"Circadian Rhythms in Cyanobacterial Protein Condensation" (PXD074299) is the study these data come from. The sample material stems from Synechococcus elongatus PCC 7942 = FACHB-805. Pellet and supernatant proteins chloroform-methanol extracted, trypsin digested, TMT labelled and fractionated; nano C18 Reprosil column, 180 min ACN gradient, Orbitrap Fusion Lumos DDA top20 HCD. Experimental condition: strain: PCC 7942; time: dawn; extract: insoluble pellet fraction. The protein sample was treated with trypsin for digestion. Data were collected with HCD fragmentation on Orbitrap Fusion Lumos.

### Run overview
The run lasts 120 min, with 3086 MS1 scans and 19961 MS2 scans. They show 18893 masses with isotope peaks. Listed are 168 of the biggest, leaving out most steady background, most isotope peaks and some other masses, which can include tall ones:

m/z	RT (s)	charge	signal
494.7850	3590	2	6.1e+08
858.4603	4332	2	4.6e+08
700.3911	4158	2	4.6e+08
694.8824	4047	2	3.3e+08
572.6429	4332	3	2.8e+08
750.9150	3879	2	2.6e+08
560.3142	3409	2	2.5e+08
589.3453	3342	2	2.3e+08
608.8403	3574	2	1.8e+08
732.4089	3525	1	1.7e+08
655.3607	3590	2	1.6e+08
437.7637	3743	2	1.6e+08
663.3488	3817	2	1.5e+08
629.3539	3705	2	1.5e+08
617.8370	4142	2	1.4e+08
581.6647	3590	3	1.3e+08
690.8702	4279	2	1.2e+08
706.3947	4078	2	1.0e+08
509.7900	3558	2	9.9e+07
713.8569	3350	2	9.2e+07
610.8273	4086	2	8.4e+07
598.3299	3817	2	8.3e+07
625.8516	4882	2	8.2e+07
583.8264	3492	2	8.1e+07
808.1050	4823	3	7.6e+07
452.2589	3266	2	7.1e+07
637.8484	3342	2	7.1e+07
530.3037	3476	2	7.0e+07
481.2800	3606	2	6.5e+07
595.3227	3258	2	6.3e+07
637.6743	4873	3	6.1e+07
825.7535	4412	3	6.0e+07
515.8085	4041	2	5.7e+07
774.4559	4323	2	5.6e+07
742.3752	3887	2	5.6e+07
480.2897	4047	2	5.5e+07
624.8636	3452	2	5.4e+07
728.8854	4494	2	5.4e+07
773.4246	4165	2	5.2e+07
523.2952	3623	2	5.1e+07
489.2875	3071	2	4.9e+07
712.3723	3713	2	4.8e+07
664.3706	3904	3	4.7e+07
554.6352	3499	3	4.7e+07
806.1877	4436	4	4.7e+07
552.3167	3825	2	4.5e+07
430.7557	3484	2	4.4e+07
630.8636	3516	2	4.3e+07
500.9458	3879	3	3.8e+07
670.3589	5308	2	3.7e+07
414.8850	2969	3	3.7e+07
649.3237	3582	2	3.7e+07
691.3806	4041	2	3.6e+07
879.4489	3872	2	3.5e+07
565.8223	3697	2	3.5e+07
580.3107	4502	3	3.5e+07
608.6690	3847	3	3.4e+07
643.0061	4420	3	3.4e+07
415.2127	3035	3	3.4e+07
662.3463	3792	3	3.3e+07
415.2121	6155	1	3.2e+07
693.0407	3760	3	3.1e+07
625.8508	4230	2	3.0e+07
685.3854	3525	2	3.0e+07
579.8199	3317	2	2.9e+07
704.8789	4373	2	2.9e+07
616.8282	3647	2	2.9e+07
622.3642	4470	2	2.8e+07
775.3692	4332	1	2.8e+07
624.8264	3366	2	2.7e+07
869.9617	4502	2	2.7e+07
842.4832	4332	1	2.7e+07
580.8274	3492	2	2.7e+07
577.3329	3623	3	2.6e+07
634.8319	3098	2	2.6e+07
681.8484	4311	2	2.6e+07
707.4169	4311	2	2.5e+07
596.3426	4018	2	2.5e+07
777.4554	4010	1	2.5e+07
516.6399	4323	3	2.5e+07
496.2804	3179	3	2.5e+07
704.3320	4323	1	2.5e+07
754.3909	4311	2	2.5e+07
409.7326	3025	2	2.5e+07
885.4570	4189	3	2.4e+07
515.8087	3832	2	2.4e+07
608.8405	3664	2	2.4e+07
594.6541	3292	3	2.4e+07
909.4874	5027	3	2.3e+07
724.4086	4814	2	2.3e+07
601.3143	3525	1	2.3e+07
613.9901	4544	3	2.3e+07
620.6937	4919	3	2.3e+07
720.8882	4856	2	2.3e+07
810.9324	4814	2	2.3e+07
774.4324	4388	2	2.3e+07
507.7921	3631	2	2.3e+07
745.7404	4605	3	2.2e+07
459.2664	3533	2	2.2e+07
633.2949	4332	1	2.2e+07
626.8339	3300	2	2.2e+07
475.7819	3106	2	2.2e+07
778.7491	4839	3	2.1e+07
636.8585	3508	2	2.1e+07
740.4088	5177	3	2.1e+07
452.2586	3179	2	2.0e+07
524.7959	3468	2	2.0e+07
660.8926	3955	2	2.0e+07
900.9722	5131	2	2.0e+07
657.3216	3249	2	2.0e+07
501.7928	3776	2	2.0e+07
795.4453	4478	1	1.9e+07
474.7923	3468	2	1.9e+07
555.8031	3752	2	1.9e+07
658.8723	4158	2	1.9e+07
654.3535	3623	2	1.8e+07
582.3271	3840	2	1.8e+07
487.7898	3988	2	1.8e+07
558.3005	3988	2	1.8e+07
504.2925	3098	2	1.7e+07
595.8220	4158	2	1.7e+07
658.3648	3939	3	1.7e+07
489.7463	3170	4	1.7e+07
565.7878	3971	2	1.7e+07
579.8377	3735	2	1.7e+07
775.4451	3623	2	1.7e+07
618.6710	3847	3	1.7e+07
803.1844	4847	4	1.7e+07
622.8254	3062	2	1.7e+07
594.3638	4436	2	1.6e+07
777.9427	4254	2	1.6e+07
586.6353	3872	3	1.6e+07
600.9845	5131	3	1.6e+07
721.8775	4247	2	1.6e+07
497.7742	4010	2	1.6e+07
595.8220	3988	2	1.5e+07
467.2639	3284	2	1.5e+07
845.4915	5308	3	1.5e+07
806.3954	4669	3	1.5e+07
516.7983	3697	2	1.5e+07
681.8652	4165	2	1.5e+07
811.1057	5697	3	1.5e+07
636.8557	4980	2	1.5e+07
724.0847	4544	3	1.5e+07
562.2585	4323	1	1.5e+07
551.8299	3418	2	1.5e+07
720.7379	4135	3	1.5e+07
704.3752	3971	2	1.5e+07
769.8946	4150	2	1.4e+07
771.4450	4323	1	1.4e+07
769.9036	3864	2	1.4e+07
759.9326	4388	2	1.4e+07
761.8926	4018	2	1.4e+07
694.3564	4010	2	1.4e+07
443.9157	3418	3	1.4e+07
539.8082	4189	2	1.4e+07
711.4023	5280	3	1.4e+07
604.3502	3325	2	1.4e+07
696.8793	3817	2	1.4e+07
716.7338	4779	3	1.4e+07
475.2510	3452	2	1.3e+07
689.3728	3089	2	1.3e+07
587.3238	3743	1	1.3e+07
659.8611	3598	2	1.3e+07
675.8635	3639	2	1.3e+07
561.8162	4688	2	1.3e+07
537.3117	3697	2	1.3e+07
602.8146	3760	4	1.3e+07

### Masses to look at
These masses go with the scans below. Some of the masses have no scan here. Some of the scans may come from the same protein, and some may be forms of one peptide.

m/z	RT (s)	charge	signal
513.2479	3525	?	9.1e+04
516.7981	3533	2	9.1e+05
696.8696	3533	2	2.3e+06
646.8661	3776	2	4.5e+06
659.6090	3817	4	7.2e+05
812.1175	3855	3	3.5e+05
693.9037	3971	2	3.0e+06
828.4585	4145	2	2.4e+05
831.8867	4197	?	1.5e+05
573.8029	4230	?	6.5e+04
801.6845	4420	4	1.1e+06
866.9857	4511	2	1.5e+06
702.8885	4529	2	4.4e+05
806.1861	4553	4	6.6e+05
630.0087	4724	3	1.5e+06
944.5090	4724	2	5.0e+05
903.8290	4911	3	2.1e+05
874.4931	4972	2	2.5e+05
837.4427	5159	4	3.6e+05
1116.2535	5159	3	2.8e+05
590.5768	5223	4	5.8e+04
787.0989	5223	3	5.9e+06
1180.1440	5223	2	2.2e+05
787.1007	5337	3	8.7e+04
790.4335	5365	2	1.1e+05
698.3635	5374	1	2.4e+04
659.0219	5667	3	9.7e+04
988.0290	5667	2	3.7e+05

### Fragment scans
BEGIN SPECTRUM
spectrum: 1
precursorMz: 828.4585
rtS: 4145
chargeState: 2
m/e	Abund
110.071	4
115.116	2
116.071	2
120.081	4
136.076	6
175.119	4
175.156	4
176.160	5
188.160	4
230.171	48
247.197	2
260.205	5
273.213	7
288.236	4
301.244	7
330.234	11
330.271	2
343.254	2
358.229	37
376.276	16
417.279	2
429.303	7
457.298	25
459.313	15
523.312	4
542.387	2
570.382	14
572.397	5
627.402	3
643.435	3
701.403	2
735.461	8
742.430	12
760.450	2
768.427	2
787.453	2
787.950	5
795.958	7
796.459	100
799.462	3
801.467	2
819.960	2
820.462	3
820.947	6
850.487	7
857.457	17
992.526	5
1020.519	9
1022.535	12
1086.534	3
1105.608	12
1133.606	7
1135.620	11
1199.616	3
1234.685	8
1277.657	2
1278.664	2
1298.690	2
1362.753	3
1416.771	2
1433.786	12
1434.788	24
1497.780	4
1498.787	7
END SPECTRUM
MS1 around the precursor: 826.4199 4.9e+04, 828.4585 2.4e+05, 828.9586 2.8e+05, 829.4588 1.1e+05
Ions assigned: 796.459 is p-CH4SO++, 230.171 is cleaved tag, 358.229 is b1, 457.298 is b2, 857.457 is b6, 376.276 is y1, 459.313 is y2-CH4SO, 570.382 is b3, 1022.535 is y7-CH4SO, 742.430 is b5, 1105.608 is a8, 330.234 is a1, 1135.620 is y8-CH4SO, 1020.519 is b7, 1234.685 is y9-CH4SO, 735.461 is y4-CH4SO, 429.303 is a2, 850.487 is y5-CH4SO, 1133.606 is b8, 136.076 is Imm-Y, 992.526 is a7, 572.397 is y3-CH4SO, 523.312 is y2, 1086.534 is y7, 627.402 is b4, 799.462 is y4, 1199.616 is y8, 1298.690 is y9, 542.387 is a3
Assignment: (+229.16)-QVLGN(+0.98)DYIM(+15.99)K(+229.16)
ID confidence: 99%
Lower-ranked matches: none
Protein: Phycobilisome rod linker polypeptide (Synpcc7942_1050, Q31PD9)

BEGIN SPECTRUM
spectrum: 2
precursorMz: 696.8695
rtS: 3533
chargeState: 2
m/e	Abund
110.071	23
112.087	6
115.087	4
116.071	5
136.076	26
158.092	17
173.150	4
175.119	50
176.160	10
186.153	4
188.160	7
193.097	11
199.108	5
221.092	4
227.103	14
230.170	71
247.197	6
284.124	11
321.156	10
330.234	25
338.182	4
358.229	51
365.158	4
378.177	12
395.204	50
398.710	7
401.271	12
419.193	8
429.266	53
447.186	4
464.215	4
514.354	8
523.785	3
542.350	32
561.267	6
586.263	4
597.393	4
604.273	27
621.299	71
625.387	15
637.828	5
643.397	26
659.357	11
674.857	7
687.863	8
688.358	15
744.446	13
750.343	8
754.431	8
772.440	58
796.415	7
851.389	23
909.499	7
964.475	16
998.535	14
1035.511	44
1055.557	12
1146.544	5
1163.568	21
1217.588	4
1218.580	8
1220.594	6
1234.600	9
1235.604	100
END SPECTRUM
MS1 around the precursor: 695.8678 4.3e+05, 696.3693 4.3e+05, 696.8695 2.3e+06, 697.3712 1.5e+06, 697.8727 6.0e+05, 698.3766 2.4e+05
Ions assigned: 621.299 is y5, 230.170 is cleaved tag, 772.440 is b5, 429.266 is b2, 358.229 is b1, 395.204 is y3, 175.119 is y1, 1035.511 is y9, 542.350 is b3, 604.273 is y5-NH3, 136.076 is Imm-Y, 643.397 is b4, 330.234 is a1, 851.389 is y7, 158.092 is y1-NH3, 964.475 is y8, 625.387 is b4-H2O, 688.358 is p-NH3++, 227.103 is internal-EP, 998.535 is b7, 744.446 is a5, 401.271 is a2, 378.177 is y3-NH3, 1055.557 is b8, 193.097 is internal-GY-CO, 284.124 is internal-PEG, 321.156 is y2-NH3, 750.343 is y6, 514.354 is a3, 687.863 is p-H2O++, 754.431 is b5-H2O, 112.087 is Imm-R-NH3, 199.108 is internal-EP-CO, 221.092 is internal-GY, 338.182 is y2, 447.186 is internal-PEGY
Assignment: (+229.16)-QAITEPEGYR
ID confidence: 99%
Lower-ranked matches: none
Protein: PDZ/DHR/GLGF (Synpcc7942_1394, Q31NE5)

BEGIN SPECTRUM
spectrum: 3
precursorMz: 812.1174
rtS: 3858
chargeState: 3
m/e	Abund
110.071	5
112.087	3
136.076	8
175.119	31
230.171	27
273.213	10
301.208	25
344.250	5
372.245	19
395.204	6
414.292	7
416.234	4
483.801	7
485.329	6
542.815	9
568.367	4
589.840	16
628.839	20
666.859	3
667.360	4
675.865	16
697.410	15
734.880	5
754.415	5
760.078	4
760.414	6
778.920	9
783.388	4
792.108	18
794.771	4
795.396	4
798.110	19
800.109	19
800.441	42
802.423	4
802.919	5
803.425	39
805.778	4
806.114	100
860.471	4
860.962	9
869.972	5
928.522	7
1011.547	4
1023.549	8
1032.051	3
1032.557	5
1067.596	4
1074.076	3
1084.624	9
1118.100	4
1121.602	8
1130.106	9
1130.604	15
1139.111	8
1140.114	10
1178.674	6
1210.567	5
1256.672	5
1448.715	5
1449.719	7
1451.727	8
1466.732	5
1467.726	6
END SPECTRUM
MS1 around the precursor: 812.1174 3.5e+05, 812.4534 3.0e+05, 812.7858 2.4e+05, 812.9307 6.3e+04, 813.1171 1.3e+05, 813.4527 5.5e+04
Ions assigned: 806.114 is p-H2O+++, 175.119 is y1, 230.171 is cleaved tag, 301.208 is b1, 628.839 is y11++, 372.245 is b2, 675.865 is b11++, 589.840 is b9++, 697.410 is b5, 273.213 is a1, 860.962 is y15-NH3++, 1084.624 is y9, 542.815 is y9++, 1023.549 is y18-NH3++, 1451.727 is y13-NH3, 1121.602 is b19-H2O++, 483.801 is b7++, 928.522 is y8, 1178.674 is b9, 1032.557 is y18++ M+1, 802.919 is b13-NH3++, 1256.672 is y11, 344.250 is a2, 734.880 is y13++, 860.471 is y15-H2O++, 667.360 is b11-H2O++ M+1, 802.423 is b13-H2O++, 568.367 is b4, 1074.076 is b18++, 1032.051 is y18++, 112.087 is Imm-R-NH3, 666.859 is b11-H2O++
Assignment: (+229.16)-AAPVELRPDGDRDQVQAVIR
ID confidence: 99%
Lower-ranked matches: none
Protein: Phycobilisome rod linker polypeptide (Synpcc7942_1050, Q31PD9)

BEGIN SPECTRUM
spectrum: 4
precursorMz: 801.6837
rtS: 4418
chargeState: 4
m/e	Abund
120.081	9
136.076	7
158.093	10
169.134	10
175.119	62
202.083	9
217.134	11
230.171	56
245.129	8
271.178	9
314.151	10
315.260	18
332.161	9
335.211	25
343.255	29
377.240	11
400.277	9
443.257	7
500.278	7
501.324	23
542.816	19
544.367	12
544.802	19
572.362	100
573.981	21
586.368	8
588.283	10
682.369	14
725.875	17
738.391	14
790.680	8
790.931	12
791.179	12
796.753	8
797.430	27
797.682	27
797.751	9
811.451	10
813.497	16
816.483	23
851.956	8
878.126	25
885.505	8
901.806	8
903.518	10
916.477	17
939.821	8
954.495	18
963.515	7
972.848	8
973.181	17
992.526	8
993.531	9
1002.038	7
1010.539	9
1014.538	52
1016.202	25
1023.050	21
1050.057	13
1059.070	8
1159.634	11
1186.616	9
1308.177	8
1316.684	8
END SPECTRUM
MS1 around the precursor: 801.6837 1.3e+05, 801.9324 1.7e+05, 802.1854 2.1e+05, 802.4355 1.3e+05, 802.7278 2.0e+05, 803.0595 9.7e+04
Ions assigned: 572.362 is b4, 175.119 is y1, 230.171 is cleaved tag, 1014.538 is y18-NH3++, 343.255 is b1, 797.430 is p-NH3++++, 797.682 is p-NH3++++ M+1, 878.126 is y24+++, 816.483 is b6, 501.324 is b3, 573.981 is y15+++, 1023.050 is y18++, 542.816 is y9++, 954.495 is y27+++, 315.260 is a1, 725.875 is y13++, 916.477 is y16-NH3++, 973.181 is b26+++ M+1, 813.497 is y7, 682.369 is y18+++, 1050.057 is y19-NH3++, 544.367 is a4, 1159.634 is b10, 217.134 is internal-PF-CO, 588.283 is internal-PFSNAA, 158.093 is y1-NH3, 903.518 is b7, 314.151 is internal-PFS-H2O, 202.083 is internal-SN, 120.081 is Imm-F, 797.751 is b21+++, 1010.539 is b27+++, 400.277 is b2, 332.161 is internal-PFS, 271.178 is y2-NH3, 1308.177 is y24-NH3++, 586.368 is y5, 972.848 is b26+++, 245.129 is internal-PF, 885.505 is b7-H2O, 939.821 is b25+++, 901.806 is y25+++, 1316.684 is y24++, 851.956 is y15-NH3++, 796.753 is y22+++
Assignment: (+229.16)-LGTAPFSNAAPVELRPDGD(-18.01)RDQVQAVIR
ID confidence: 40%
Lower-ranked matches: (+229.16)-LGTAPFSNAAPVELRPD(-18.01)GDRDQVQAVIR (confidence 40%)
The peaks do not settle the modification site.
Protein: Phycobilisome rod linker polypeptide (Synpcc7942_1050, Q31PD9), if the peptide is right

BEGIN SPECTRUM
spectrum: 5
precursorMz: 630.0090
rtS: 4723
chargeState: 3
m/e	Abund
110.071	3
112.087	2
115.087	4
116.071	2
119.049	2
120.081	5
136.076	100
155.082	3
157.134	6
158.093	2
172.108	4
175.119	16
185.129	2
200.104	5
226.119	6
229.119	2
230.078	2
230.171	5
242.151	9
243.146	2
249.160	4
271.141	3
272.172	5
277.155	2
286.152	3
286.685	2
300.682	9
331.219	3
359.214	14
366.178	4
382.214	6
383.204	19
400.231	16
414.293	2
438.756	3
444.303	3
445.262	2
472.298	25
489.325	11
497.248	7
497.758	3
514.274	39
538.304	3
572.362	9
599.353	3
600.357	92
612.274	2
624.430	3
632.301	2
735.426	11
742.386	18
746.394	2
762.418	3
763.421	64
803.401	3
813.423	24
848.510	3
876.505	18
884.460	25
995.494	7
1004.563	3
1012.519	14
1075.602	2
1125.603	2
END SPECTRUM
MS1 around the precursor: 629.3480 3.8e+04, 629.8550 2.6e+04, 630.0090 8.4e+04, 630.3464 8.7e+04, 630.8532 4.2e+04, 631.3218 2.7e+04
Ions assigned: 136.076 is Imm-Y, 600.357 is b3, 763.421 is b4, 514.274 is y4, 472.298 is b2, 884.460 is y8, 813.423 is y7, 383.204 is y3-NH3, 742.386 is y6, 876.505 is b5, 175.119 is y1, 400.231 is y3, 359.214 is b1, 1012.519 is y9, 735.426 is a4, 242.151 is internal-LQ, 572.362 is a3, 995.494 is y9-NH3, 497.248 is y4-NH3, 226.119 is internal-PQ, 157.134 is internal-AI-CO, 200.104 is internal-QA, 230.171 is cleaved tag, 249.160 is internal-YL-CO, 172.108 is internal-QA-CO, 444.303 is a2, 1004.563 is b6, 286.152 is y2-NH3, 271.141 is internal-QAA, 848.510 is a5, 331.219 is a1, 497.758 is y9-H2O++, 158.093 is y1-NH3, 229.119 is internal-ID, 746.394 is b4-NH3, 277.155 is internal-YL, 185.129 is internal-AI, 612.274 is y5-NH3, 1125.603 is y10, 112.087 is Imm-R-NH3, 1075.602 is b7, 230.078 is internal-DN
Assignment: (+229.16)-ELQYLQAAIDNPQR
ID confidence: 99%
Lower-ranked matches: none
Protein: Phosphoglycerate kinase (pgk, Q31P73)

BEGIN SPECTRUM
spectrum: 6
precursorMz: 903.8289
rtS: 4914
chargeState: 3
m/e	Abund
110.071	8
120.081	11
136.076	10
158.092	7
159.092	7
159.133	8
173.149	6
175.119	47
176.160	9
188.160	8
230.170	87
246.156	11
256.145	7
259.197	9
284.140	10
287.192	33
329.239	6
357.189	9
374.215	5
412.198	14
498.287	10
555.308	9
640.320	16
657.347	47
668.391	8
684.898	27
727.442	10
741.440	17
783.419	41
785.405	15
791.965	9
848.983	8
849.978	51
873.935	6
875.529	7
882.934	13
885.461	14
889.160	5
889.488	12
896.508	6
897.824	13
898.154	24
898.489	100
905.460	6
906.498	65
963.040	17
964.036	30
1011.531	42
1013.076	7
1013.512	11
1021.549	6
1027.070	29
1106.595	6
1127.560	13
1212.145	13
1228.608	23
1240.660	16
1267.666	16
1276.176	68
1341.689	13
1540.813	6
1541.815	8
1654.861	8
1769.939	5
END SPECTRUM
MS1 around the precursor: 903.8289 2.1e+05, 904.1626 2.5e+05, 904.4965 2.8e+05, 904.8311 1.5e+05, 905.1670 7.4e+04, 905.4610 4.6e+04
Ions assigned: 898.489 is y7, 230.170 is cleaved tag, 906.498 is b13++, 849.978 is y12++, 175.119 is y1, 657.347 is y5, 1011.531 is b8, 783.419 is b6, 287.192 is b1, 964.036 is y14++, 1027.070 is b15++, 684.898 is b9++, 898.154 is p-NH3+++, 1228.608 is y10, 963.040 is b14++, 741.440 is b10++, 640.320 is y5-NH3, 785.405 is y6, 412.198 is internal-QPW, 897.824 is p-H2O+++, 1341.689 is y11, 1212.145 is y19++, 1127.560 is y9, 246.156 is y2, 1013.512 is y8, 498.287 is b3, 284.140 is internal-PW, 791.965 is b11++, 259.197 is a1, 555.308 is b4, 357.189 is y3-NH3, 848.983 is b12++, 668.391 is b5, 159.092 is Imm-W, 256.145 is internal-PW-CO, 158.092 is y1-NH3, 1106.595 is y17++, 1021.549 is y15++, 896.508 is b7, 374.215 is y3
Assignment: (+229.16)-GPNGLDLDK(+229.16)LTNDIQPWQAR
ID confidence: 99%
Lower-ranked matches: none
Protein: Photosystem II CP43 reaction center protein (psbC, P11004)

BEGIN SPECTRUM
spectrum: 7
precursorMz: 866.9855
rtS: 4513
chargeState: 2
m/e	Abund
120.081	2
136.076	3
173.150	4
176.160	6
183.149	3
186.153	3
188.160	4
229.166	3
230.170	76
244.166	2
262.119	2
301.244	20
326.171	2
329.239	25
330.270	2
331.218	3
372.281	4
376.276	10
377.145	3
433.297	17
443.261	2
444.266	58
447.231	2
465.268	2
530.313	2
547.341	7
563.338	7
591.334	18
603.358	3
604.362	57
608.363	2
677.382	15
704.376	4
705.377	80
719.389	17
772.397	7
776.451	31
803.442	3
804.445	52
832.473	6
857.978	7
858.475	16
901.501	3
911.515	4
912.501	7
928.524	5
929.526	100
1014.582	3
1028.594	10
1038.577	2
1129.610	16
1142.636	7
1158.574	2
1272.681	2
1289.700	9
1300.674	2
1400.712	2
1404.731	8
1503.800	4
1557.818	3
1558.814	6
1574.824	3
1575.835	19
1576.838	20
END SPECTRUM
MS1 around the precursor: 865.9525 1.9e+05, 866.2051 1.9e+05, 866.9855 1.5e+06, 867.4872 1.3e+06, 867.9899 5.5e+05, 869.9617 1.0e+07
Ions assigned: 929.526 is y7, 705.377 is b4, 230.170 is cleaved tag, 444.266 is b2, 604.362 is y4, 804.445 is b5, 776.451 is a5, 329.239 is b1, 301.244 is a1, 591.334 is b3, 433.297 is y2, 719.389 is y5, 858.475 is p-NH3++, 1129.610 is b8, 677.382 is a4, 1028.594 is y8, 376.276 is y1, 1289.700 is y10, 1404.731 is y11, 563.338 is a3, 1142.636 is y9, 547.341 is y3, 857.978 is p-H2O++, 912.501 is y7-NH3, 832.473 is y6, 911.515 is y7-H2O, 377.145 is internal-DFN, 901.501 is b6, 1014.582 is b7, 326.171 is internal-PLD, 1300.674 is b10, 120.081 is Imm-F, 262.119 is internal-FN, 530.313 is y3-NH3, 465.268 is y7++, 1272.681 is y10-NH3
Assignment: (+229.16)-VDFNVPLDGNGK(+229.16)
ID confidence: 99%
Lower-ranked matches: none
Protein: Phosphoglycerate kinase (pgk, Q31P73)

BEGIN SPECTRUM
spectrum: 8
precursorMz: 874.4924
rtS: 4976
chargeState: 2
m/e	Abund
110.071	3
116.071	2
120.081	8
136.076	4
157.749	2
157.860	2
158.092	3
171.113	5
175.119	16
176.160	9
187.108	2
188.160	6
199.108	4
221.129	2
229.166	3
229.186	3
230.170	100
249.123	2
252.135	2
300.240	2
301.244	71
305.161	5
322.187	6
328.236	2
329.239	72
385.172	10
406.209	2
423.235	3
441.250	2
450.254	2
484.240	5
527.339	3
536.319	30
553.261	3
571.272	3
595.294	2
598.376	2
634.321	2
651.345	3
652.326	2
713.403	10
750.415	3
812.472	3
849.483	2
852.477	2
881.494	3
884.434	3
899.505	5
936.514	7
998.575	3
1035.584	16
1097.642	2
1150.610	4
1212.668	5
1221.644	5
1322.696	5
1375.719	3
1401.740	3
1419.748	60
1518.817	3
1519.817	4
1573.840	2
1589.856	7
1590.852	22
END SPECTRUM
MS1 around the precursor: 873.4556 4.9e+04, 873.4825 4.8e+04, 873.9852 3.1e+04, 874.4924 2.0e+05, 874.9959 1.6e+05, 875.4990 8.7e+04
Ions assigned: 230.170 is cleaved tag, 329.239 is b1, 301.244 is a1, 1419.748 is y13, 536.319 is y4, 1035.584 is y9, 175.119 is y1, 385.172 is internal-PTAD, 713.403 is b5, 120.081 is Imm-F, 936.514 is y8, 322.187 is y2, 1322.696 is y12, 305.161 is y2-NH3, 1212.668 is b10, 171.113 is internal-PT-CO, 899.505 is b7, 1221.644 is y11, 484.240 is internal-PTADV, 1150.610 is y10, 199.108 is internal-PT, 998.575 is b8, 158.092 is y1-NH3, 527.339 is b3, 651.345 is y5, 812.472 is b6, 423.235 is y3, 1401.740 is y13-H2O, 571.272 is internal-PTADVS, 881.494 is b7-H2O, 750.415 is y6, 406.209 is y3-NH3, 598.376 is b4, 849.483 is y7, 634.321 is y5-NH3, 187.108 is internal-VS, 249.123 is internal-TF, 221.129 is internal-TF-CO, 1097.642 is b9
Assignment: (+229.16)-VPTADVSVVDLTFR
ID confidence: 99%
Lower-ranked matches: none
Protein: Glyceraldehyde-3-phosphate dehydrogenase (Synpcc7942_0245, Q31RP2)

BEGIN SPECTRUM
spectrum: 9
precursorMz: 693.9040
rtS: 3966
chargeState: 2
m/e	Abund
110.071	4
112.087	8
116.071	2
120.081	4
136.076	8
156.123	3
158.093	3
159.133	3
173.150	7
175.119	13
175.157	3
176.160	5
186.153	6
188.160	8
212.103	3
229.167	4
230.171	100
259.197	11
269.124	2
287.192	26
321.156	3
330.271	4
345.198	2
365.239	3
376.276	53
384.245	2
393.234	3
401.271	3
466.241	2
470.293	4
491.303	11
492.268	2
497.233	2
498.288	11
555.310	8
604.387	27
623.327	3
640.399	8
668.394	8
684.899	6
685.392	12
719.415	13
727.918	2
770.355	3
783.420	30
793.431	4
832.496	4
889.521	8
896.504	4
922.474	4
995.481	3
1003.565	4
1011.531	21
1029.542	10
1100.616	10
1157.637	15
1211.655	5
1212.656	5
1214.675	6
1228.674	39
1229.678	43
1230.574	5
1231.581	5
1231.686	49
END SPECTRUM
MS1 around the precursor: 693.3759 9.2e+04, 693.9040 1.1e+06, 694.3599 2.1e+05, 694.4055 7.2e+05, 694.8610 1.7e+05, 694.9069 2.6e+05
Compared with scan 6, this peptide measures about 1322.67 Da lighter. The peaks in common include that scan's b1, b3, b4, b5, b6, b7 and b8.
Ions assigned: 230.171 is cleaved tag, 376.276 is y1, 783.420 is b6, 604.387 is y3, 287.192 is b1, 1011.531 is b8, 719.415 is y4, 685.392 is p-NH3++, 491.303 is y2, 259.197 is a1, 498.288 is b3, 1100.616 is y8, 889.521 is y6, 555.310 is b4, 668.394 is b5, 640.399 is a5, 684.899 is p-H2O++, 896.504 is b7, 470.293 is a3, 1003.565 is y7, 832.496 is y5, 269.124 is internal-PNG, 384.245 is b2, 497.233 is internal-PNGLD
Assignment: (+229.16)-GPNGLDLDK(+229.16)
ID confidence: 99%
Lower-ranked matches: none
Protein: Photosystem II CP43 reaction center protein (psbC, P11004)

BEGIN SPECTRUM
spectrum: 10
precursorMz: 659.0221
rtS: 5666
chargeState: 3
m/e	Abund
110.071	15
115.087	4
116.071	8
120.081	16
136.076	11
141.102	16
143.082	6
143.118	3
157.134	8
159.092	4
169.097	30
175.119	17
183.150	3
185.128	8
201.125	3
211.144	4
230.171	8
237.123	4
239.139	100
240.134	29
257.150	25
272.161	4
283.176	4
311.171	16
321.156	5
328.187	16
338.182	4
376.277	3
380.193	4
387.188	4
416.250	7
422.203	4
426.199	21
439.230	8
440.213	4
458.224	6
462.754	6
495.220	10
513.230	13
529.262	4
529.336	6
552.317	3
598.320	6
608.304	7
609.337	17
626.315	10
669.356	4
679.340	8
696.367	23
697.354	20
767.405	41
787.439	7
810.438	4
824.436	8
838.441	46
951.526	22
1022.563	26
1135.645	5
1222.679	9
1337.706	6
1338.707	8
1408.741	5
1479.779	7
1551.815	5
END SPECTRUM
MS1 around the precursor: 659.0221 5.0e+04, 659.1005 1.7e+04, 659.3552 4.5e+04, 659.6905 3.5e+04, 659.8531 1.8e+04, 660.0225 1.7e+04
Ions assigned: 239.139 is b2-H2O, 838.441 is y8, 767.405 is y7, 169.097 is internal-AP, 240.134 is internal-APA, 1022.563 is y10, 257.150 is b2, 696.367 is y6, 951.526 is y9, 426.199 is internal-PAAAD, 175.119 is y1, 609.337 is y5, 328.187 is b3, 311.171 is internal-APAA, 141.102 is internal-AP-CO, 513.230 is internal-PAAADS, 136.076 is Imm-Y, 1222.679 is y12, 439.230 is y3, 824.436 is y17++, 1338.707 is y13 M+1, 157.134 is internal-LA-CO, 116.071 is a1, 679.340 is y6-NH3, 185.128 is internal-LA, 1479.779 is y15, 143.082 is internal-AA, 1337.706 is y13, 1135.645 is y11, 1408.741 is y14, 321.156 is y2-NH3, 272.161 is internal-SLA, 115.087 is internal-AA-CO, 387.188 is internal-ADSL, 338.182 is y2, 422.203 is y3-NH3, 669.356 is y13++, 552.317 is y4, 201.125 is internal-SL
Assignment: (+42.01)-TLAPAAADSLAIAASGLTYR
ID confidence: 99%
Lower-ranked matches: none
Protein: PDZ/DHR/GLGF (Synpcc7942_1394, Q31NE5)

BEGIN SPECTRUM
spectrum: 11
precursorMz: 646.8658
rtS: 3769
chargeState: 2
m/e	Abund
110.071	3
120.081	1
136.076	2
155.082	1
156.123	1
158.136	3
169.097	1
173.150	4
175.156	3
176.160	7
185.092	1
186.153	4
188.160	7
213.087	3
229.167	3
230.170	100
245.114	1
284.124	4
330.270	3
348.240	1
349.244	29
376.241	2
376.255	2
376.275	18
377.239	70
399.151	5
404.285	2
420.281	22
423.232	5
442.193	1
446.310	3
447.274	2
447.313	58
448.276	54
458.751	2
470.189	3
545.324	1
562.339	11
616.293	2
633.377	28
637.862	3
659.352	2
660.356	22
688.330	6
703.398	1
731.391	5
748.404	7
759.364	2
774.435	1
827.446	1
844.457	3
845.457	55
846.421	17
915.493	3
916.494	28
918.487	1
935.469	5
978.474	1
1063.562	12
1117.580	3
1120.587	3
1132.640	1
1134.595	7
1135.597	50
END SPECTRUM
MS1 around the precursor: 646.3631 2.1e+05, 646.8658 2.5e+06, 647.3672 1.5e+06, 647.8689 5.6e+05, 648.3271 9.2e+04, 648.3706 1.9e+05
Ions assigned: 230.170 is cleaved tag, 377.239 is b1, 447.313 is y2, 845.457 is y6, 448.276 is b2, 349.244 is a1, 633.377 is y4, 916.494 is y7, 420.281 is a2, 660.356 is b4, 376.275 is y1, 846.421 is b6, 562.339 is y3, 748.404 is y5, 731.391 is b5, 399.151 is internal-PDAN(+0.98), 423.232 is y6++, 284.124 is internal-APD, 637.862 is p-H2O++, 213.087 is internal-PD, 470.189 is internal-PDAN(+0.98)A, 458.751 is y7++, 120.081 is Imm-F, 185.092 is internal-PD-CO, 545.324 is b3, 169.097 is internal-AP, 827.446 is y6-H2O, 703.398 is a5
Assignment: (+229.16)-FAPDAN(+0.98)AK(+229.16)
ID confidence: 99%
Lower-ranked matches: none
Protein: Phosphoglycerate kinase (pgk, Q31P73)

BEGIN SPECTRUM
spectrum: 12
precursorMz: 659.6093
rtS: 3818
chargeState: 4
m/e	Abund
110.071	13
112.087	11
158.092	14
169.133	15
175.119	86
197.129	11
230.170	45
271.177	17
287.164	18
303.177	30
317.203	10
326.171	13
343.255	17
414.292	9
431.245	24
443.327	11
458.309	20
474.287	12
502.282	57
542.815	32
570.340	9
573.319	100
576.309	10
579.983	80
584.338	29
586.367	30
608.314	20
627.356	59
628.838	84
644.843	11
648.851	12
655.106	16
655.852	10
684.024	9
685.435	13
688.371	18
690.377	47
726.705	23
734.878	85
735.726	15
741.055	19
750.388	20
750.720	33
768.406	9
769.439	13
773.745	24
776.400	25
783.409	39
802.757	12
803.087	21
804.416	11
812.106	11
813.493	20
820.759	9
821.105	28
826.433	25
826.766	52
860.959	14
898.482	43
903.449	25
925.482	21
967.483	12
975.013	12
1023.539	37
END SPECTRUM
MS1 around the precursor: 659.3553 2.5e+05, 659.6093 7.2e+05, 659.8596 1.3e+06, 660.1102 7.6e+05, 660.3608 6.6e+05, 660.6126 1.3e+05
Relative to scan 3, this peptide measures about 201.08 Da heavier. The peaks in common include scan 3's y1, y9++, y11++ and y13++. Shifted by that mass, divided by the ion's charge: that scan's b1 to 502.282 (b3 here), b2 to 573.319 (b4 here), b4 to 769.439 (b6 here), b5 to 898.482 (b7 here), b7++ to 584.338 (b9++ here).
Ions assigned: 573.319 is b4, 175.119 is y1, 734.878 is y13++, 628.838 is y11++, 579.983 is y15+++, 502.282 is b3, 690.377 is b11++, 230.170 is cleaved tag, 898.482 is b7, 783.409 is b20+++, 1023.539 is y18-NH3++, 750.720 is b19+++ M+1, 542.815 is y9++, 586.367 is y5, 584.338 is b9++, 821.105 is b21+++, 776.400 is b13++, 903.449 is b15-NH3++, 431.245 is b2, 773.745 is y21+++, 726.705 is b18+++, 925.482 is y16-NH3++, 813.493 is y7, 458.309 is y4, 608.314 is b15+++, 750.388 is b19+++, 688.371 is y18+++, 271.177 is y2-NH3, 655.106 is p-H2O++++, 169.133 is internal-PV-CO, 735.726 is y20+++, 158.092 is y1-NH3, 860.959 is y15-NH3++, 685.435 is y6, 769.439 is b6, 326.171 is internal-PVE, 474.287 is a3, 975.013 is y17-NH3++, 967.483 is b16-NH3++, 112.087 is Imm-R-NH3, 197.129 is internal-PV, 804.416 is y14-NH3++, 317.203 is b1, 684.024 is b17+++
Assignment: (+229.16)-SNAAPVELRPDGDRDQVQAVIR
ID confidence: 99%
Lower-ranked matches: none
Protein: Phycobilisome rod linker polypeptide (Synpcc7942_1050, Q31PD9)

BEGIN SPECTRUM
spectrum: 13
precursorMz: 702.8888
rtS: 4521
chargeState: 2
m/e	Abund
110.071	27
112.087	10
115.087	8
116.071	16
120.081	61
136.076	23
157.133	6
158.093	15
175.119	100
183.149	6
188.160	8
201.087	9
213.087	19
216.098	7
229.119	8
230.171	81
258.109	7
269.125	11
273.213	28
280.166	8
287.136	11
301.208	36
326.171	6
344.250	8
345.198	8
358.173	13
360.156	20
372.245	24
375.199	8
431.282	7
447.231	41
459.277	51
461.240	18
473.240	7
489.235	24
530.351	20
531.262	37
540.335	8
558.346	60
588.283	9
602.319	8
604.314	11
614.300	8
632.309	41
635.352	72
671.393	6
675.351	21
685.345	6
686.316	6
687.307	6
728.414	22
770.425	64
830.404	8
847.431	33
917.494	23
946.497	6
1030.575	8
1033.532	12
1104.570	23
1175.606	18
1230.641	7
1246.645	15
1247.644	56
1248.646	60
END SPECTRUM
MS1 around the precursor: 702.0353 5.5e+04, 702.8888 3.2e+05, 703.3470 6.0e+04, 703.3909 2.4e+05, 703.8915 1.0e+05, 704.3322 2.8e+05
Ions assigned: 175.119 is y1, 230.171 is cleaved tag, 635.352 is y5, 770.425 is b6, 120.081 is Imm-F, 558.346 is b4, 459.277 is b3, 447.231 is internal-DFLA, 301.208 is b1, 847.431 is y7, 273.213 is a1, 372.245 is b2, 1104.570 is y10, 917.494 is b7, 530.351 is a4, 360.156 is internal-PDF, 213.087 is internal-PD, 461.240 is internal-FLAE, 158.093 is y1-NH3, 358.173 is y3-NH3, 1033.532 is y9, 287.136 is y2-NH3, 112.087 is Imm-R-NH3, 201.087 is internal-AE, 375.199 is y3, 1030.575 is b8, 344.250 is a2, 540.335 is b4-H2O, 830.404 is y7-NH3, 431.282 is a3, 473.240 is internal-PDFL, 946.497 is y8
Assignment: (+229.16)-AASVPDFLAER
ID confidence: 99%
Lower-ranked matches: none
Protein: Glycolate oxidase subunit GlcE (Synpcc7942_1718, Q31MH1)

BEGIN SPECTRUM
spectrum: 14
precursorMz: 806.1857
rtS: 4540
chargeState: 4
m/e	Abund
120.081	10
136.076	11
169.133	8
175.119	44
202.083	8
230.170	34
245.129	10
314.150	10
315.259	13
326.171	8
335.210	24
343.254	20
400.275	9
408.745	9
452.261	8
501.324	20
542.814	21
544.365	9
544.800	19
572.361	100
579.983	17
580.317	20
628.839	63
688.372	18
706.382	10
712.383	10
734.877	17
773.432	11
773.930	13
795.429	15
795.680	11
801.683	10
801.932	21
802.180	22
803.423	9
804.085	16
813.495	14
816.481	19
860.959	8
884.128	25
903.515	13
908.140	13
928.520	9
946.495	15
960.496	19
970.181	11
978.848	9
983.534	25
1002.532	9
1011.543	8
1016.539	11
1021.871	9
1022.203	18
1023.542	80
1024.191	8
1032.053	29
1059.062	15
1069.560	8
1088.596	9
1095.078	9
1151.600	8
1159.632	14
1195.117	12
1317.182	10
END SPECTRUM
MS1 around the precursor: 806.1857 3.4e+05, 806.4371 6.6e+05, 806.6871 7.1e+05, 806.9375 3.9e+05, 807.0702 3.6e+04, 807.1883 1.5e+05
Relative to scan 12, the neutral mass is about 586.31 Da heavier. Shared peaks include that scan's y1, y7, y9++, y11++, y13++, y15+++ and y18+++. Shifted by that mass, divided by the ion's charge: scan 12's b1 to 903.515 (b7 here), b3 to 1088.596 (b9 here), b4 to 1159.632 (b10 here), b11++ to 983.534 (b17++ here), b13++ to 1069.560 (b19++ here).
Ions assigned: 572.361 is b4, 1023.542 is y18-NH3++, 628.839 is y11++, 175.119 is y1, 230.170 is cleaved tag, 1032.053 is y18++, 983.534 is b17++, 884.128 is y24+++, 802.180 is p-NH3++++ M+1, 542.814 is y9++, 801.932 is p-NH3++++, 343.254 is b1, 501.324 is b3, 580.317 is y15+++ M+1, 960.496 is y27+++, 816.481 is b6, 688.372 is y18+++, 734.877 is y13++, 579.983 is y15+++, 1059.062 is y19-NH3++, 813.495 is y7, 1159.632 is b10, 903.515 is b7, 315.259 is a1, 1195.117 is y22-NH3++, 1016.539 is b27+++, 245.129 is internal-PF, 1317.182 is y24-NH3++, 801.683 is p-H2O++++, 120.081 is Imm-F, 978.848 is b26+++, 400.275 is b2, 1088.596 is b9, 544.365 is a4, 928.520 is y8, 1069.560 is b19++, 860.959 is y15-NH3++, 202.083 is internal-SN, 326.171 is internal-PVE, 1151.600 is y21-NH3++
Assignment: (+229.16)-LGTAPFSNAAPVELRPDGDRDQVQAVIR
ID confidence: 99%
Lower-ranked matches: none
Protein: Phycobilisome rod linker polypeptide (Synpcc7942_1050, Q31PD9)

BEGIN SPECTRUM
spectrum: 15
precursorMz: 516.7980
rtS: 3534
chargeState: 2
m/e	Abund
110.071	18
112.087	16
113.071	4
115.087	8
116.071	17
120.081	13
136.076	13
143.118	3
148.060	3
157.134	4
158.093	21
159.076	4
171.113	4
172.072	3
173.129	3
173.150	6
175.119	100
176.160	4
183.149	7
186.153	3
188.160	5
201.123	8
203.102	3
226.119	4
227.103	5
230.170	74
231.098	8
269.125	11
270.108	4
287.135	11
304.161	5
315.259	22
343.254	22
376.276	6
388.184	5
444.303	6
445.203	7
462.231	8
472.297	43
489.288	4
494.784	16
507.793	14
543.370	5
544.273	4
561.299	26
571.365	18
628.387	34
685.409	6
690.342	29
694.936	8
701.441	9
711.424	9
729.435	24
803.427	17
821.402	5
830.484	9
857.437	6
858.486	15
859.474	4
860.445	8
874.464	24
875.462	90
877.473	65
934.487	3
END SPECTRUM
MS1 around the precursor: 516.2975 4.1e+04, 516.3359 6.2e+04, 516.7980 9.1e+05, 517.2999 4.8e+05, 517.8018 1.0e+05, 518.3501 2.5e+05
Ions assigned: 175.119 is y1, 230.170 is cleaved tag, 472.297 is b2, 628.387 is b4, 690.342 is y6, 561.299 is y5, 729.435 is b5, 315.259 is a1, 343.254 is b1, 158.093 is y1-NH3, 571.365 is b3, 112.087 is Imm-R-NH3, 507.793 is p-H2O++, 287.135 is y2-NH3, 711.424 is b5-H2O, 701.441 is a5, 462.231 is y4, 231.098 is internal-TE, 445.203 is y4-NH3, 444.303 is a2, 304.161 is y2, 543.370 is a3, 388.184 is y3-NH3, 159.076 is internal-GT, 544.273 is y5-NH3, 203.102 is internal-TE-CO
Assignment: (+229.16)-IEVGTER
ID confidence: 99%
Lower-ranked matches: none
Protein: ATPase (Synpcc7942_1381, Q31NF8)

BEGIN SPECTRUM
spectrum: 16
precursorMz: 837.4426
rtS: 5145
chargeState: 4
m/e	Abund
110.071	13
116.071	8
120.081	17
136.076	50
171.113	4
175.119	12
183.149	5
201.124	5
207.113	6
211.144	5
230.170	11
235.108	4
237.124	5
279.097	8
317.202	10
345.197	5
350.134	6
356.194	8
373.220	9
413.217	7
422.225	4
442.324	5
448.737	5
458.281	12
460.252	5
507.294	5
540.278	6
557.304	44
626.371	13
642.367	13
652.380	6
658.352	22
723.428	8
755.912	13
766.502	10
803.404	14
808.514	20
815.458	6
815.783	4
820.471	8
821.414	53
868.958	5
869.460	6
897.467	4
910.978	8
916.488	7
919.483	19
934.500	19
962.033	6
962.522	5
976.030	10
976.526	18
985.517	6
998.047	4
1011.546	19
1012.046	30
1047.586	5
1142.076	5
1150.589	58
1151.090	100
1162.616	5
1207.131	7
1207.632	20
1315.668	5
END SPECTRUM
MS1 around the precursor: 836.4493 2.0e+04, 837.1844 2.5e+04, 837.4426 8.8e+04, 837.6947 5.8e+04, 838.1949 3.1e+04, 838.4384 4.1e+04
Ions assigned: 1151.090 is b19++ M+1, 1150.589 is b19++, 821.414 is y7, 136.076 is Imm-Y, 557.304 is y5, 1012.046 is b17++ M+1, 658.352 is y6, 1207.632 is b20++ M+1, 1011.546 is b17++, 919.483 is b15++, 934.500 is y8, 976.526 is b16++ M+1, 803.404 is y7-H2O, 642.367 is b4, 755.912 is b12++, 175.119 is y1, 230.170 is cleaved tag, 976.030 is b16++, 317.202 is b1, 373.220 is y3, 279.097 is internal-YD, 356.194 is y3-NH3, 910.978 is b15-NH3++, 1207.131 is b20++, 916.488 is y8-H2O, 207.113 is internal-AY-CO, 350.134 is internal-AYD, 869.460 is b14++ M+1, 540.278 is y5-NH3, 985.517 is b8, 460.252 is y4, 1142.076 is b19-NH3++, 1162.616 is y10, 868.958 is b14++, 183.149 is internal-PL-CO, 211.144 is internal-PL, 1047.586 is y9, 235.108 is internal-AY
Assignment: (+229.16)-SPLDNSAAQQLRPETIAYDLIYTPSPTR
ID confidence: 99%
Lower-ranked matches: none
Protein: Shikimate dehydrogenase (NADP(+)) (aroE, Q31KC2)

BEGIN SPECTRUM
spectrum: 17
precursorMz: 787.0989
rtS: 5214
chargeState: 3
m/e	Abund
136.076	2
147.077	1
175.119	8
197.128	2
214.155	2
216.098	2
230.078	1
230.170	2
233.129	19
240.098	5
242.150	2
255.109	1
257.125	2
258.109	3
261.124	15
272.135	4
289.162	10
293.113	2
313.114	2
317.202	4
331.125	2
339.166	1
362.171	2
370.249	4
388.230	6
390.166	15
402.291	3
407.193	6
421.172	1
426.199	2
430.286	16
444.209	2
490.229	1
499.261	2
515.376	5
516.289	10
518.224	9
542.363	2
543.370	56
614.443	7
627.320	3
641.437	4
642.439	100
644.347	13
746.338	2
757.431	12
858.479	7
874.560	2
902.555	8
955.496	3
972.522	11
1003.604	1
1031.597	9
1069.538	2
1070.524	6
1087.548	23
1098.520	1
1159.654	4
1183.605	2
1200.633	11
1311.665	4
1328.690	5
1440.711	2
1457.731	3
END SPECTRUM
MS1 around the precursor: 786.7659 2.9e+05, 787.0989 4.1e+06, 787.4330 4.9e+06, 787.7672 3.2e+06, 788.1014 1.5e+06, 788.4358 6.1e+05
Ions assigned: 642.439 is b4, 543.370 is b3, 1087.548 is y9, 233.129 is internal-PY-CO, 430.286 is b2, 261.124 is internal-PY, 390.166 is internal-PYE, 644.347 is y5, 757.431 is y6, 1200.633 is y10, 972.522 is y8, 516.289 is y4, 289.162 is y2, 518.224 is internal-PYEQ, 1031.597 is b7, 175.119 is y1, 902.555 is b6, 858.479 is y7, 614.443 is a4, 1070.524 is y9-NH3, 388.230 is y3, 1328.690 is y11, 515.376 is a3, 240.098 is internal-EQ-H2O, 317.202 is b1, 272.135 is y2-NH3, 1159.654 is b8, 1311.665 is y11-NH3, 258.109 is internal-EQ, 955.496 is y8-NH3, 1457.731 is y12, 402.291 is a2, 627.320 is y5-NH3, 331.125 is internal-N(+0.98)NT, 214.155 is internal-QL-CO, 136.076 is Imm-Y, 1183.605 is y10-NH3, 197.128 is internal-VP, 216.098 is internal-NT, 874.560 is a6, 1069.538 is y9-H2O, 746.338 is internal-PYEQLN(+0.98), 230.170 is cleaved tag, 444.209 is internal-LN(+0.98)NT, 293.113 is internal-YE, 499.261 is y4-NH3, 313.114 is internal-N(+0.98)NT-H2O, 257.125 is internal-QQ, 1440.711 is y12-NH3, 242.150 is internal-QL, 421.172 is internal-YEQ, 230.078 is internal-N(+0.98)N, 1003.604 is a7
Assignment: (+229.16)-SLLVPYEQLN(+0.98)NTLQQVNR
ID confidence: 95%
Lower-ranked matches: none
Protein: Phycobilisome rod linker polypeptide (Synpcc7942_1050, Q31PD9)

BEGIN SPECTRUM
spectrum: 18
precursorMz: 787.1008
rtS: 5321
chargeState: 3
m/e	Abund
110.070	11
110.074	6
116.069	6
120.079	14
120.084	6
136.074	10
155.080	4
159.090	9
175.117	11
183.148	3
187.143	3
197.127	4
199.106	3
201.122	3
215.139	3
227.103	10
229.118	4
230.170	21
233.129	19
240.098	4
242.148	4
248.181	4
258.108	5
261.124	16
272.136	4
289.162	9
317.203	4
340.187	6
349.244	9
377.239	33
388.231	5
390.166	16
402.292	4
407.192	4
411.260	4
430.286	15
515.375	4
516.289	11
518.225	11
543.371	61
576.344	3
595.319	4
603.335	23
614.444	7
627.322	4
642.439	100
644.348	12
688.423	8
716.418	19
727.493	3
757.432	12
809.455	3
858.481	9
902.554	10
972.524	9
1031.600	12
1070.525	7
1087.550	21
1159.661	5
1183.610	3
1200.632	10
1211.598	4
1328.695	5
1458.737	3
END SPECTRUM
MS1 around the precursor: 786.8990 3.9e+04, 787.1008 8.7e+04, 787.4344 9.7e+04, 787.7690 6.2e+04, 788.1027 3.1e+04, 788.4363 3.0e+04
Same precursor as scan 17, but 2 min later. Recurring here: scan 17's y4, y5, y6, y7, y8, y9, y10 and y11.
Ions assigned: 642.439 is b4, 543.371 is b3, 1087.550 is y9, 230.170 is cleaved tag, 233.129 is internal-PY-CO, 390.166 is internal-PYE, 261.124 is internal-PY, 430.286 is b2, 1031.600 is b7, 644.348 is y5, 757.432 is y6, 175.117 is y1, 516.289 is y4, 518.225 is internal-PYEQ, 1200.632 is y10, 136.074 is Imm-Y, 902.554 is b6, 972.524 is y8, 289.162 is y2, 858.481 is y7, 614.444 is a4, 1070.525 is y9-NH3, 1328.695 is y11, 388.231 is y3, 258.108 is internal-EQ, 1159.661 is b8, 317.203 is b1, 197.127 is internal-VP, 515.375 is a3, 627.322 is y5-NH3, 272.136 is y2-NH3, 229.118 is internal-LN(+0.98), 242.148 is internal-QL, 240.098 is internal-EQ-H2O, 402.292 is a2, 201.122 is internal-LN(+0.98)-CO, 1183.610 is y10-NH3, 187.143 is internal-TL-CO, 215.139 is internal-TL
Assignment: (+229.16)-SLLVPYEQLN(+0.98)NTLQQVNR
ID confidence: 90%
Lower-ranked matches: (+229.16)-SLLVPYEQLNN(+0.98)TLQQVNR (confidence 10%)
The peaks do not settle the modification site.
Protein: Phycobilisome rod linker polypeptide (Synpcc7942_1050, Q31PD9)

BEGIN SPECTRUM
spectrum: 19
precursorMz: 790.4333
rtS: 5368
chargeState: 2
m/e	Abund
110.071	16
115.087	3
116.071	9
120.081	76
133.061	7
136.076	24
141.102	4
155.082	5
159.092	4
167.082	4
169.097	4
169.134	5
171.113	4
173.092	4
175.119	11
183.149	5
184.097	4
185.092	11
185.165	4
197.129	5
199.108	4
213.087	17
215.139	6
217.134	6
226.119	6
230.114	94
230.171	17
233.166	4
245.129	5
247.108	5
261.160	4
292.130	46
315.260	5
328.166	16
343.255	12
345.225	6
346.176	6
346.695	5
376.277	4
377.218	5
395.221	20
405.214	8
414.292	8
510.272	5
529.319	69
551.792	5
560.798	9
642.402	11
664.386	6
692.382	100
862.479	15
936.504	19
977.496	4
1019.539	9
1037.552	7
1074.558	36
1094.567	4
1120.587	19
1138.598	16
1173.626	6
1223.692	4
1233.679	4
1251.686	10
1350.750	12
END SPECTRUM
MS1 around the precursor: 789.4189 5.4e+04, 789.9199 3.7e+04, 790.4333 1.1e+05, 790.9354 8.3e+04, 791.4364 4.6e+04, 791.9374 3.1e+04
Ions assigned: 692.382 is b4, 230.114 is y2, 120.081 is Imm-F, 529.319 is b3, 136.076 is Imm-Y, 936.504 is b6, 1120.587 is b8-H2O, 213.087 is y2-NH3, 230.171 is cleaved tag, 328.166 is internal-PFT-H2O, 1138.598 is b8, 1350.750 is b10, 343.255 is b1, 1251.686 is b9, 1019.539 is b7-H2O, 414.292 is b2, 133.061 is y1, 1037.552 is b7, 346.176 is internal-PFT, 215.139 is internal-TL, 664.386 is a4, 217.134 is internal-PF-CO, 169.134 is internal-VP-CO, 315.260 is a1, 245.129 is internal-PF, 197.129 is internal-VP, 1223.692 is a9, 1233.679 is b9-H2O
Assignment: (+229.16)-IADYPFTTLVPN
ID confidence: 99%
Lower-ranked matches: none
Protein: GTPase Obg (obg, Q31PN0)

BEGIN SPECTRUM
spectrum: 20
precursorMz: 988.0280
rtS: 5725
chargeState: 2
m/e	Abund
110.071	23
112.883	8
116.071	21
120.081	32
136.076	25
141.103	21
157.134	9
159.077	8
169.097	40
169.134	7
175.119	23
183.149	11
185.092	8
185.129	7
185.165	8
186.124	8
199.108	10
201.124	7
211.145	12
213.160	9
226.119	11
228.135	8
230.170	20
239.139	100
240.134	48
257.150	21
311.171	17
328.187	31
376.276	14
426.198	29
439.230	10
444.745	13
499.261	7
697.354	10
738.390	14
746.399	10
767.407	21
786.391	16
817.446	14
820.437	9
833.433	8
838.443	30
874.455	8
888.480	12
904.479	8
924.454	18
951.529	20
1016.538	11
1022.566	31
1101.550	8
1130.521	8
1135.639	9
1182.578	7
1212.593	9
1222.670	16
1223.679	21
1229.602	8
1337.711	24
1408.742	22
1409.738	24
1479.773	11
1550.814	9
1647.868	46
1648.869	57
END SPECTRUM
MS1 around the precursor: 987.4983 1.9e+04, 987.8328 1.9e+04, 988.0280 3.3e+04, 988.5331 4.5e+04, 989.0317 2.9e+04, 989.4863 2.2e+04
Same neutral mass as scan 10, at another charge. Shared peaks include that scan's y8, y9, y10, y11, y12, y13, y14 and y15.
Ions assigned: 239.139 is b2-H2O, 1648.869 is y17 M+1, 240.134 is internal-APA, 1647.868 is y17, 169.097 is internal-AP, 328.187 is b3, 1022.566 is y10, 838.443 is y8, 426.198 is internal-PAAAD, 136.076 is Imm-Y, 1337.711 is y13, 1409.738 is y14 M+1, 175.119 is y1, 1408.742 is y14, 141.103 is internal-AP-CO, 116.071 is a1, 1223.679 is y12 M+1, 257.150 is b2, 767.407 is y7, 951.529 is y9, 311.171 is internal-APAA, 1222.670 is y12, 1479.773 is y15, 439.230 is y3, 1135.639 is y11, 1550.814 is y16, 157.134 is internal-LA-CO, 820.437 is y8-H2O, 159.077 is internal-AS, 185.129 is internal-LA, 201.124 is internal-SL
Assignment: (+42.01)-TLAPAAADSLAIAASGLTYR
ID confidence: 99%
Lower-ranked matches: none
Protein: PDZ/DHR/GLGF (Synpcc7942_1394, Q31NE5)

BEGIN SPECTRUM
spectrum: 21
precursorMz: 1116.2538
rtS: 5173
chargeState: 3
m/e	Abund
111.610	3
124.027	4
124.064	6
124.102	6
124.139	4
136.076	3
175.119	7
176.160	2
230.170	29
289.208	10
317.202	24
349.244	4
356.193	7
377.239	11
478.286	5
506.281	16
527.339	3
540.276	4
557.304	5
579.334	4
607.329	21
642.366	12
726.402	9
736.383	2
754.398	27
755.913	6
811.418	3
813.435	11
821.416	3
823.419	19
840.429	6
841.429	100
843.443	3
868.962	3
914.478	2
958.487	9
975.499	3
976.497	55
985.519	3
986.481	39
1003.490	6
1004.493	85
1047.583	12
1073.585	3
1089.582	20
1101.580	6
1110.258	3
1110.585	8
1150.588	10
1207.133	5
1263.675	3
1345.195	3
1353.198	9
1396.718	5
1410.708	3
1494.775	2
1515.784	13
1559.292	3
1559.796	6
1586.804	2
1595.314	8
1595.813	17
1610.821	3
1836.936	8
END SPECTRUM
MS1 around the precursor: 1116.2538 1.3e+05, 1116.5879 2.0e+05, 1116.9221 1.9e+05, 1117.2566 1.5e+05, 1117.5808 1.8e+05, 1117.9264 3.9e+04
The same neutral mass as scan 16, at another charge and at about the same time. Shared peaks include scan 16's b12++, b14++, b19++, b20++, y1, y5, y7 and y9.
Ions assigned: 230.170 is cleaved tag, 317.202 is b1, 1515.784 is y27++, 1047.583 is y9, 642.366 is b4, 289.208 is a1, 1150.588 is b19++, 1353.198 is y24++, 1110.585 is p-NH3+++, 1836.936 is y16, 356.193 is y3-NH3, 175.119 is y1, 755.913 is b12++, 1396.718 is y12, 557.304 is y5, 1207.133 is b20++, 540.276 is y5-NH3, 1345.195 is b22++, 1110.258 is p-H2O+++, 985.519 is b8, 868.962 is b14++, 1410.708 is y25++, 821.416 is y7, 136.076 is Imm-Y, 843.443 is b6, 527.339 is b3, 1263.675 is b21++, 914.478 is b7
Assignment: (+229.16)-SPLDNSAAQQLRPETIAYDLIYTPSPTR
ID confidence: 99%
Lower-ranked matches: none
Protein: Shikimate dehydrogenase (NADP(+)) (aroE, Q31KC2)

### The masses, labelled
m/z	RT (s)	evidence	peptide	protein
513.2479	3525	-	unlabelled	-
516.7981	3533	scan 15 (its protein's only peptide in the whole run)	(+229.16)-IEVGTER	ATPase (Q31NF8) (rests on one peptide)
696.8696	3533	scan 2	(+229.16)-QAITEPEGYR	PDZ/DHR/GLGF (Q31NE5)
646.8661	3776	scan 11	(+229.16)-FAPDAN(+0.98)AK(+229.16)	pgk
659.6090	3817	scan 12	(+229.16)-SNAAPVELRPDGDRDQVQAVIR	Phycobilisome rod linker polypeptide (Q31PD9)
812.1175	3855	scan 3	(+229.16)-AAPVELRPDGDRDQVQAVIR	Phycobilisome rod linker polypeptide (Q31PD9)
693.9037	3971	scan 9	(+229.16)-GPNGLDLDK(+229.16)	psbC
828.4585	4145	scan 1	(+229.16)-QVLGN(+0.98)DYIM(+15.99)K(+229.16)	Phycobilisome rod linker polypeptide (Q31PD9)
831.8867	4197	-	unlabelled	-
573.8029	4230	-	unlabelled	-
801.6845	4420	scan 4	(+229.16)-LGTAPFSNAAPVELRPDGD(-18.01)RDQVQAVIR (only a guess)	Phycobilisome rod linker polypeptide (Q31PD9), if the peptide is right
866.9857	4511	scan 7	(+229.16)-VDFNVPLDGNGK(+229.16)	pgk
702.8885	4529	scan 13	(+229.16)-AASVPDFLAER	Glycolate oxidase subunit GlcE (Q31MH1)
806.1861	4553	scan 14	(+229.16)-LGTAPFSNAAPVELRPDGDRDQVQAVIR	Phycobilisome rod linker polypeptide (Q31PD9)
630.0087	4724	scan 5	(+229.16)-ELQYLQAAIDNPQR	pgk
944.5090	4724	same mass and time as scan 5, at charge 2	(+229.16)-ELQYLQAAIDNPQR	pgk
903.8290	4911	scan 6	(+229.16)-GPNGLDLDK(+229.16)LTNDIQPWQAR	psbC
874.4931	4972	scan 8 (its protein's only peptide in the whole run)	(+229.16)-VPTADVSVVDLTFR	Glyceraldehyde-3-phosphate dehydrogenase (Q31RP2) (rests on one peptide)
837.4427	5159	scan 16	(+229.16)-SPLDNSAAQQLRPETIAYDLIYTPSPTR	aroE
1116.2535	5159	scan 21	(+229.16)-SPLDNSAAQQLRPETIAYDLIYTPSPTR	aroE
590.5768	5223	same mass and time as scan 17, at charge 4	(+229.16)-SLLVPYEQLN(+0.98)NTLQQVNR	Phycobilisome rod linker polypeptide (Q31PD9)
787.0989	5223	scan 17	(+229.16)-SLLVPYEQLN(+0.98)NTLQQVNR	Phycobilisome rod linker polypeptide (Q31PD9)
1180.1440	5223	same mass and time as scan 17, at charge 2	(+229.16)-SLLVPYEQLN(+0.98)NTLQQVNR	Phycobilisome rod linker polypeptide (Q31PD9)
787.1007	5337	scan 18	(+229.16)-SLLVPYEQLN(+0.98)NTLQQVNR (site uncertain)	Phycobilisome rod linker polypeptide (Q31PD9)
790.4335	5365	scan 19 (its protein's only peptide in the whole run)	(+229.16)-IADYPFTTLVPN	obg (rests on one peptide)
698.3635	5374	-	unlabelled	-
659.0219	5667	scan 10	(+42.01)-TLAPAAADSLAIAASGLTYR	PDZ/DHR/GLGF (Q31NE5)
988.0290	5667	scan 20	(+42.01)-TLAPAAADSLAIAASGLTYR	PDZ/DHR/GLGF (Q31NE5)

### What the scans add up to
- Scans 1, 3, 12, 14, 17 and 18: 5 peptides of Phycobilisome rod linker polypeptide (Synpcc7942_1050, Q31PD9). These scans cover residues 10-37, 42-51 and 259-276 of its 289 residues. Scan 4 may belong here too.
- Scans 2, 10 and 20: 2 peptides of PDZ/DHR/GLGF (Synpcc7942_1394, Q31NE5). These scans cover residues 2-21 and 260-269 of its 587 residues.
- Scans 5, 7 and 11: 3 peptides of Phosphoglycerate kinase (pgk, Q31P73). These scans cover residues 23-34, 179-192 and 277-284 of its 402 residues.
- Scans 6 and 9: 2 peptides of Photosystem II CP43 reaction center protein (psbC, P11004). These scans cover residues 359-378 of its 461 residues.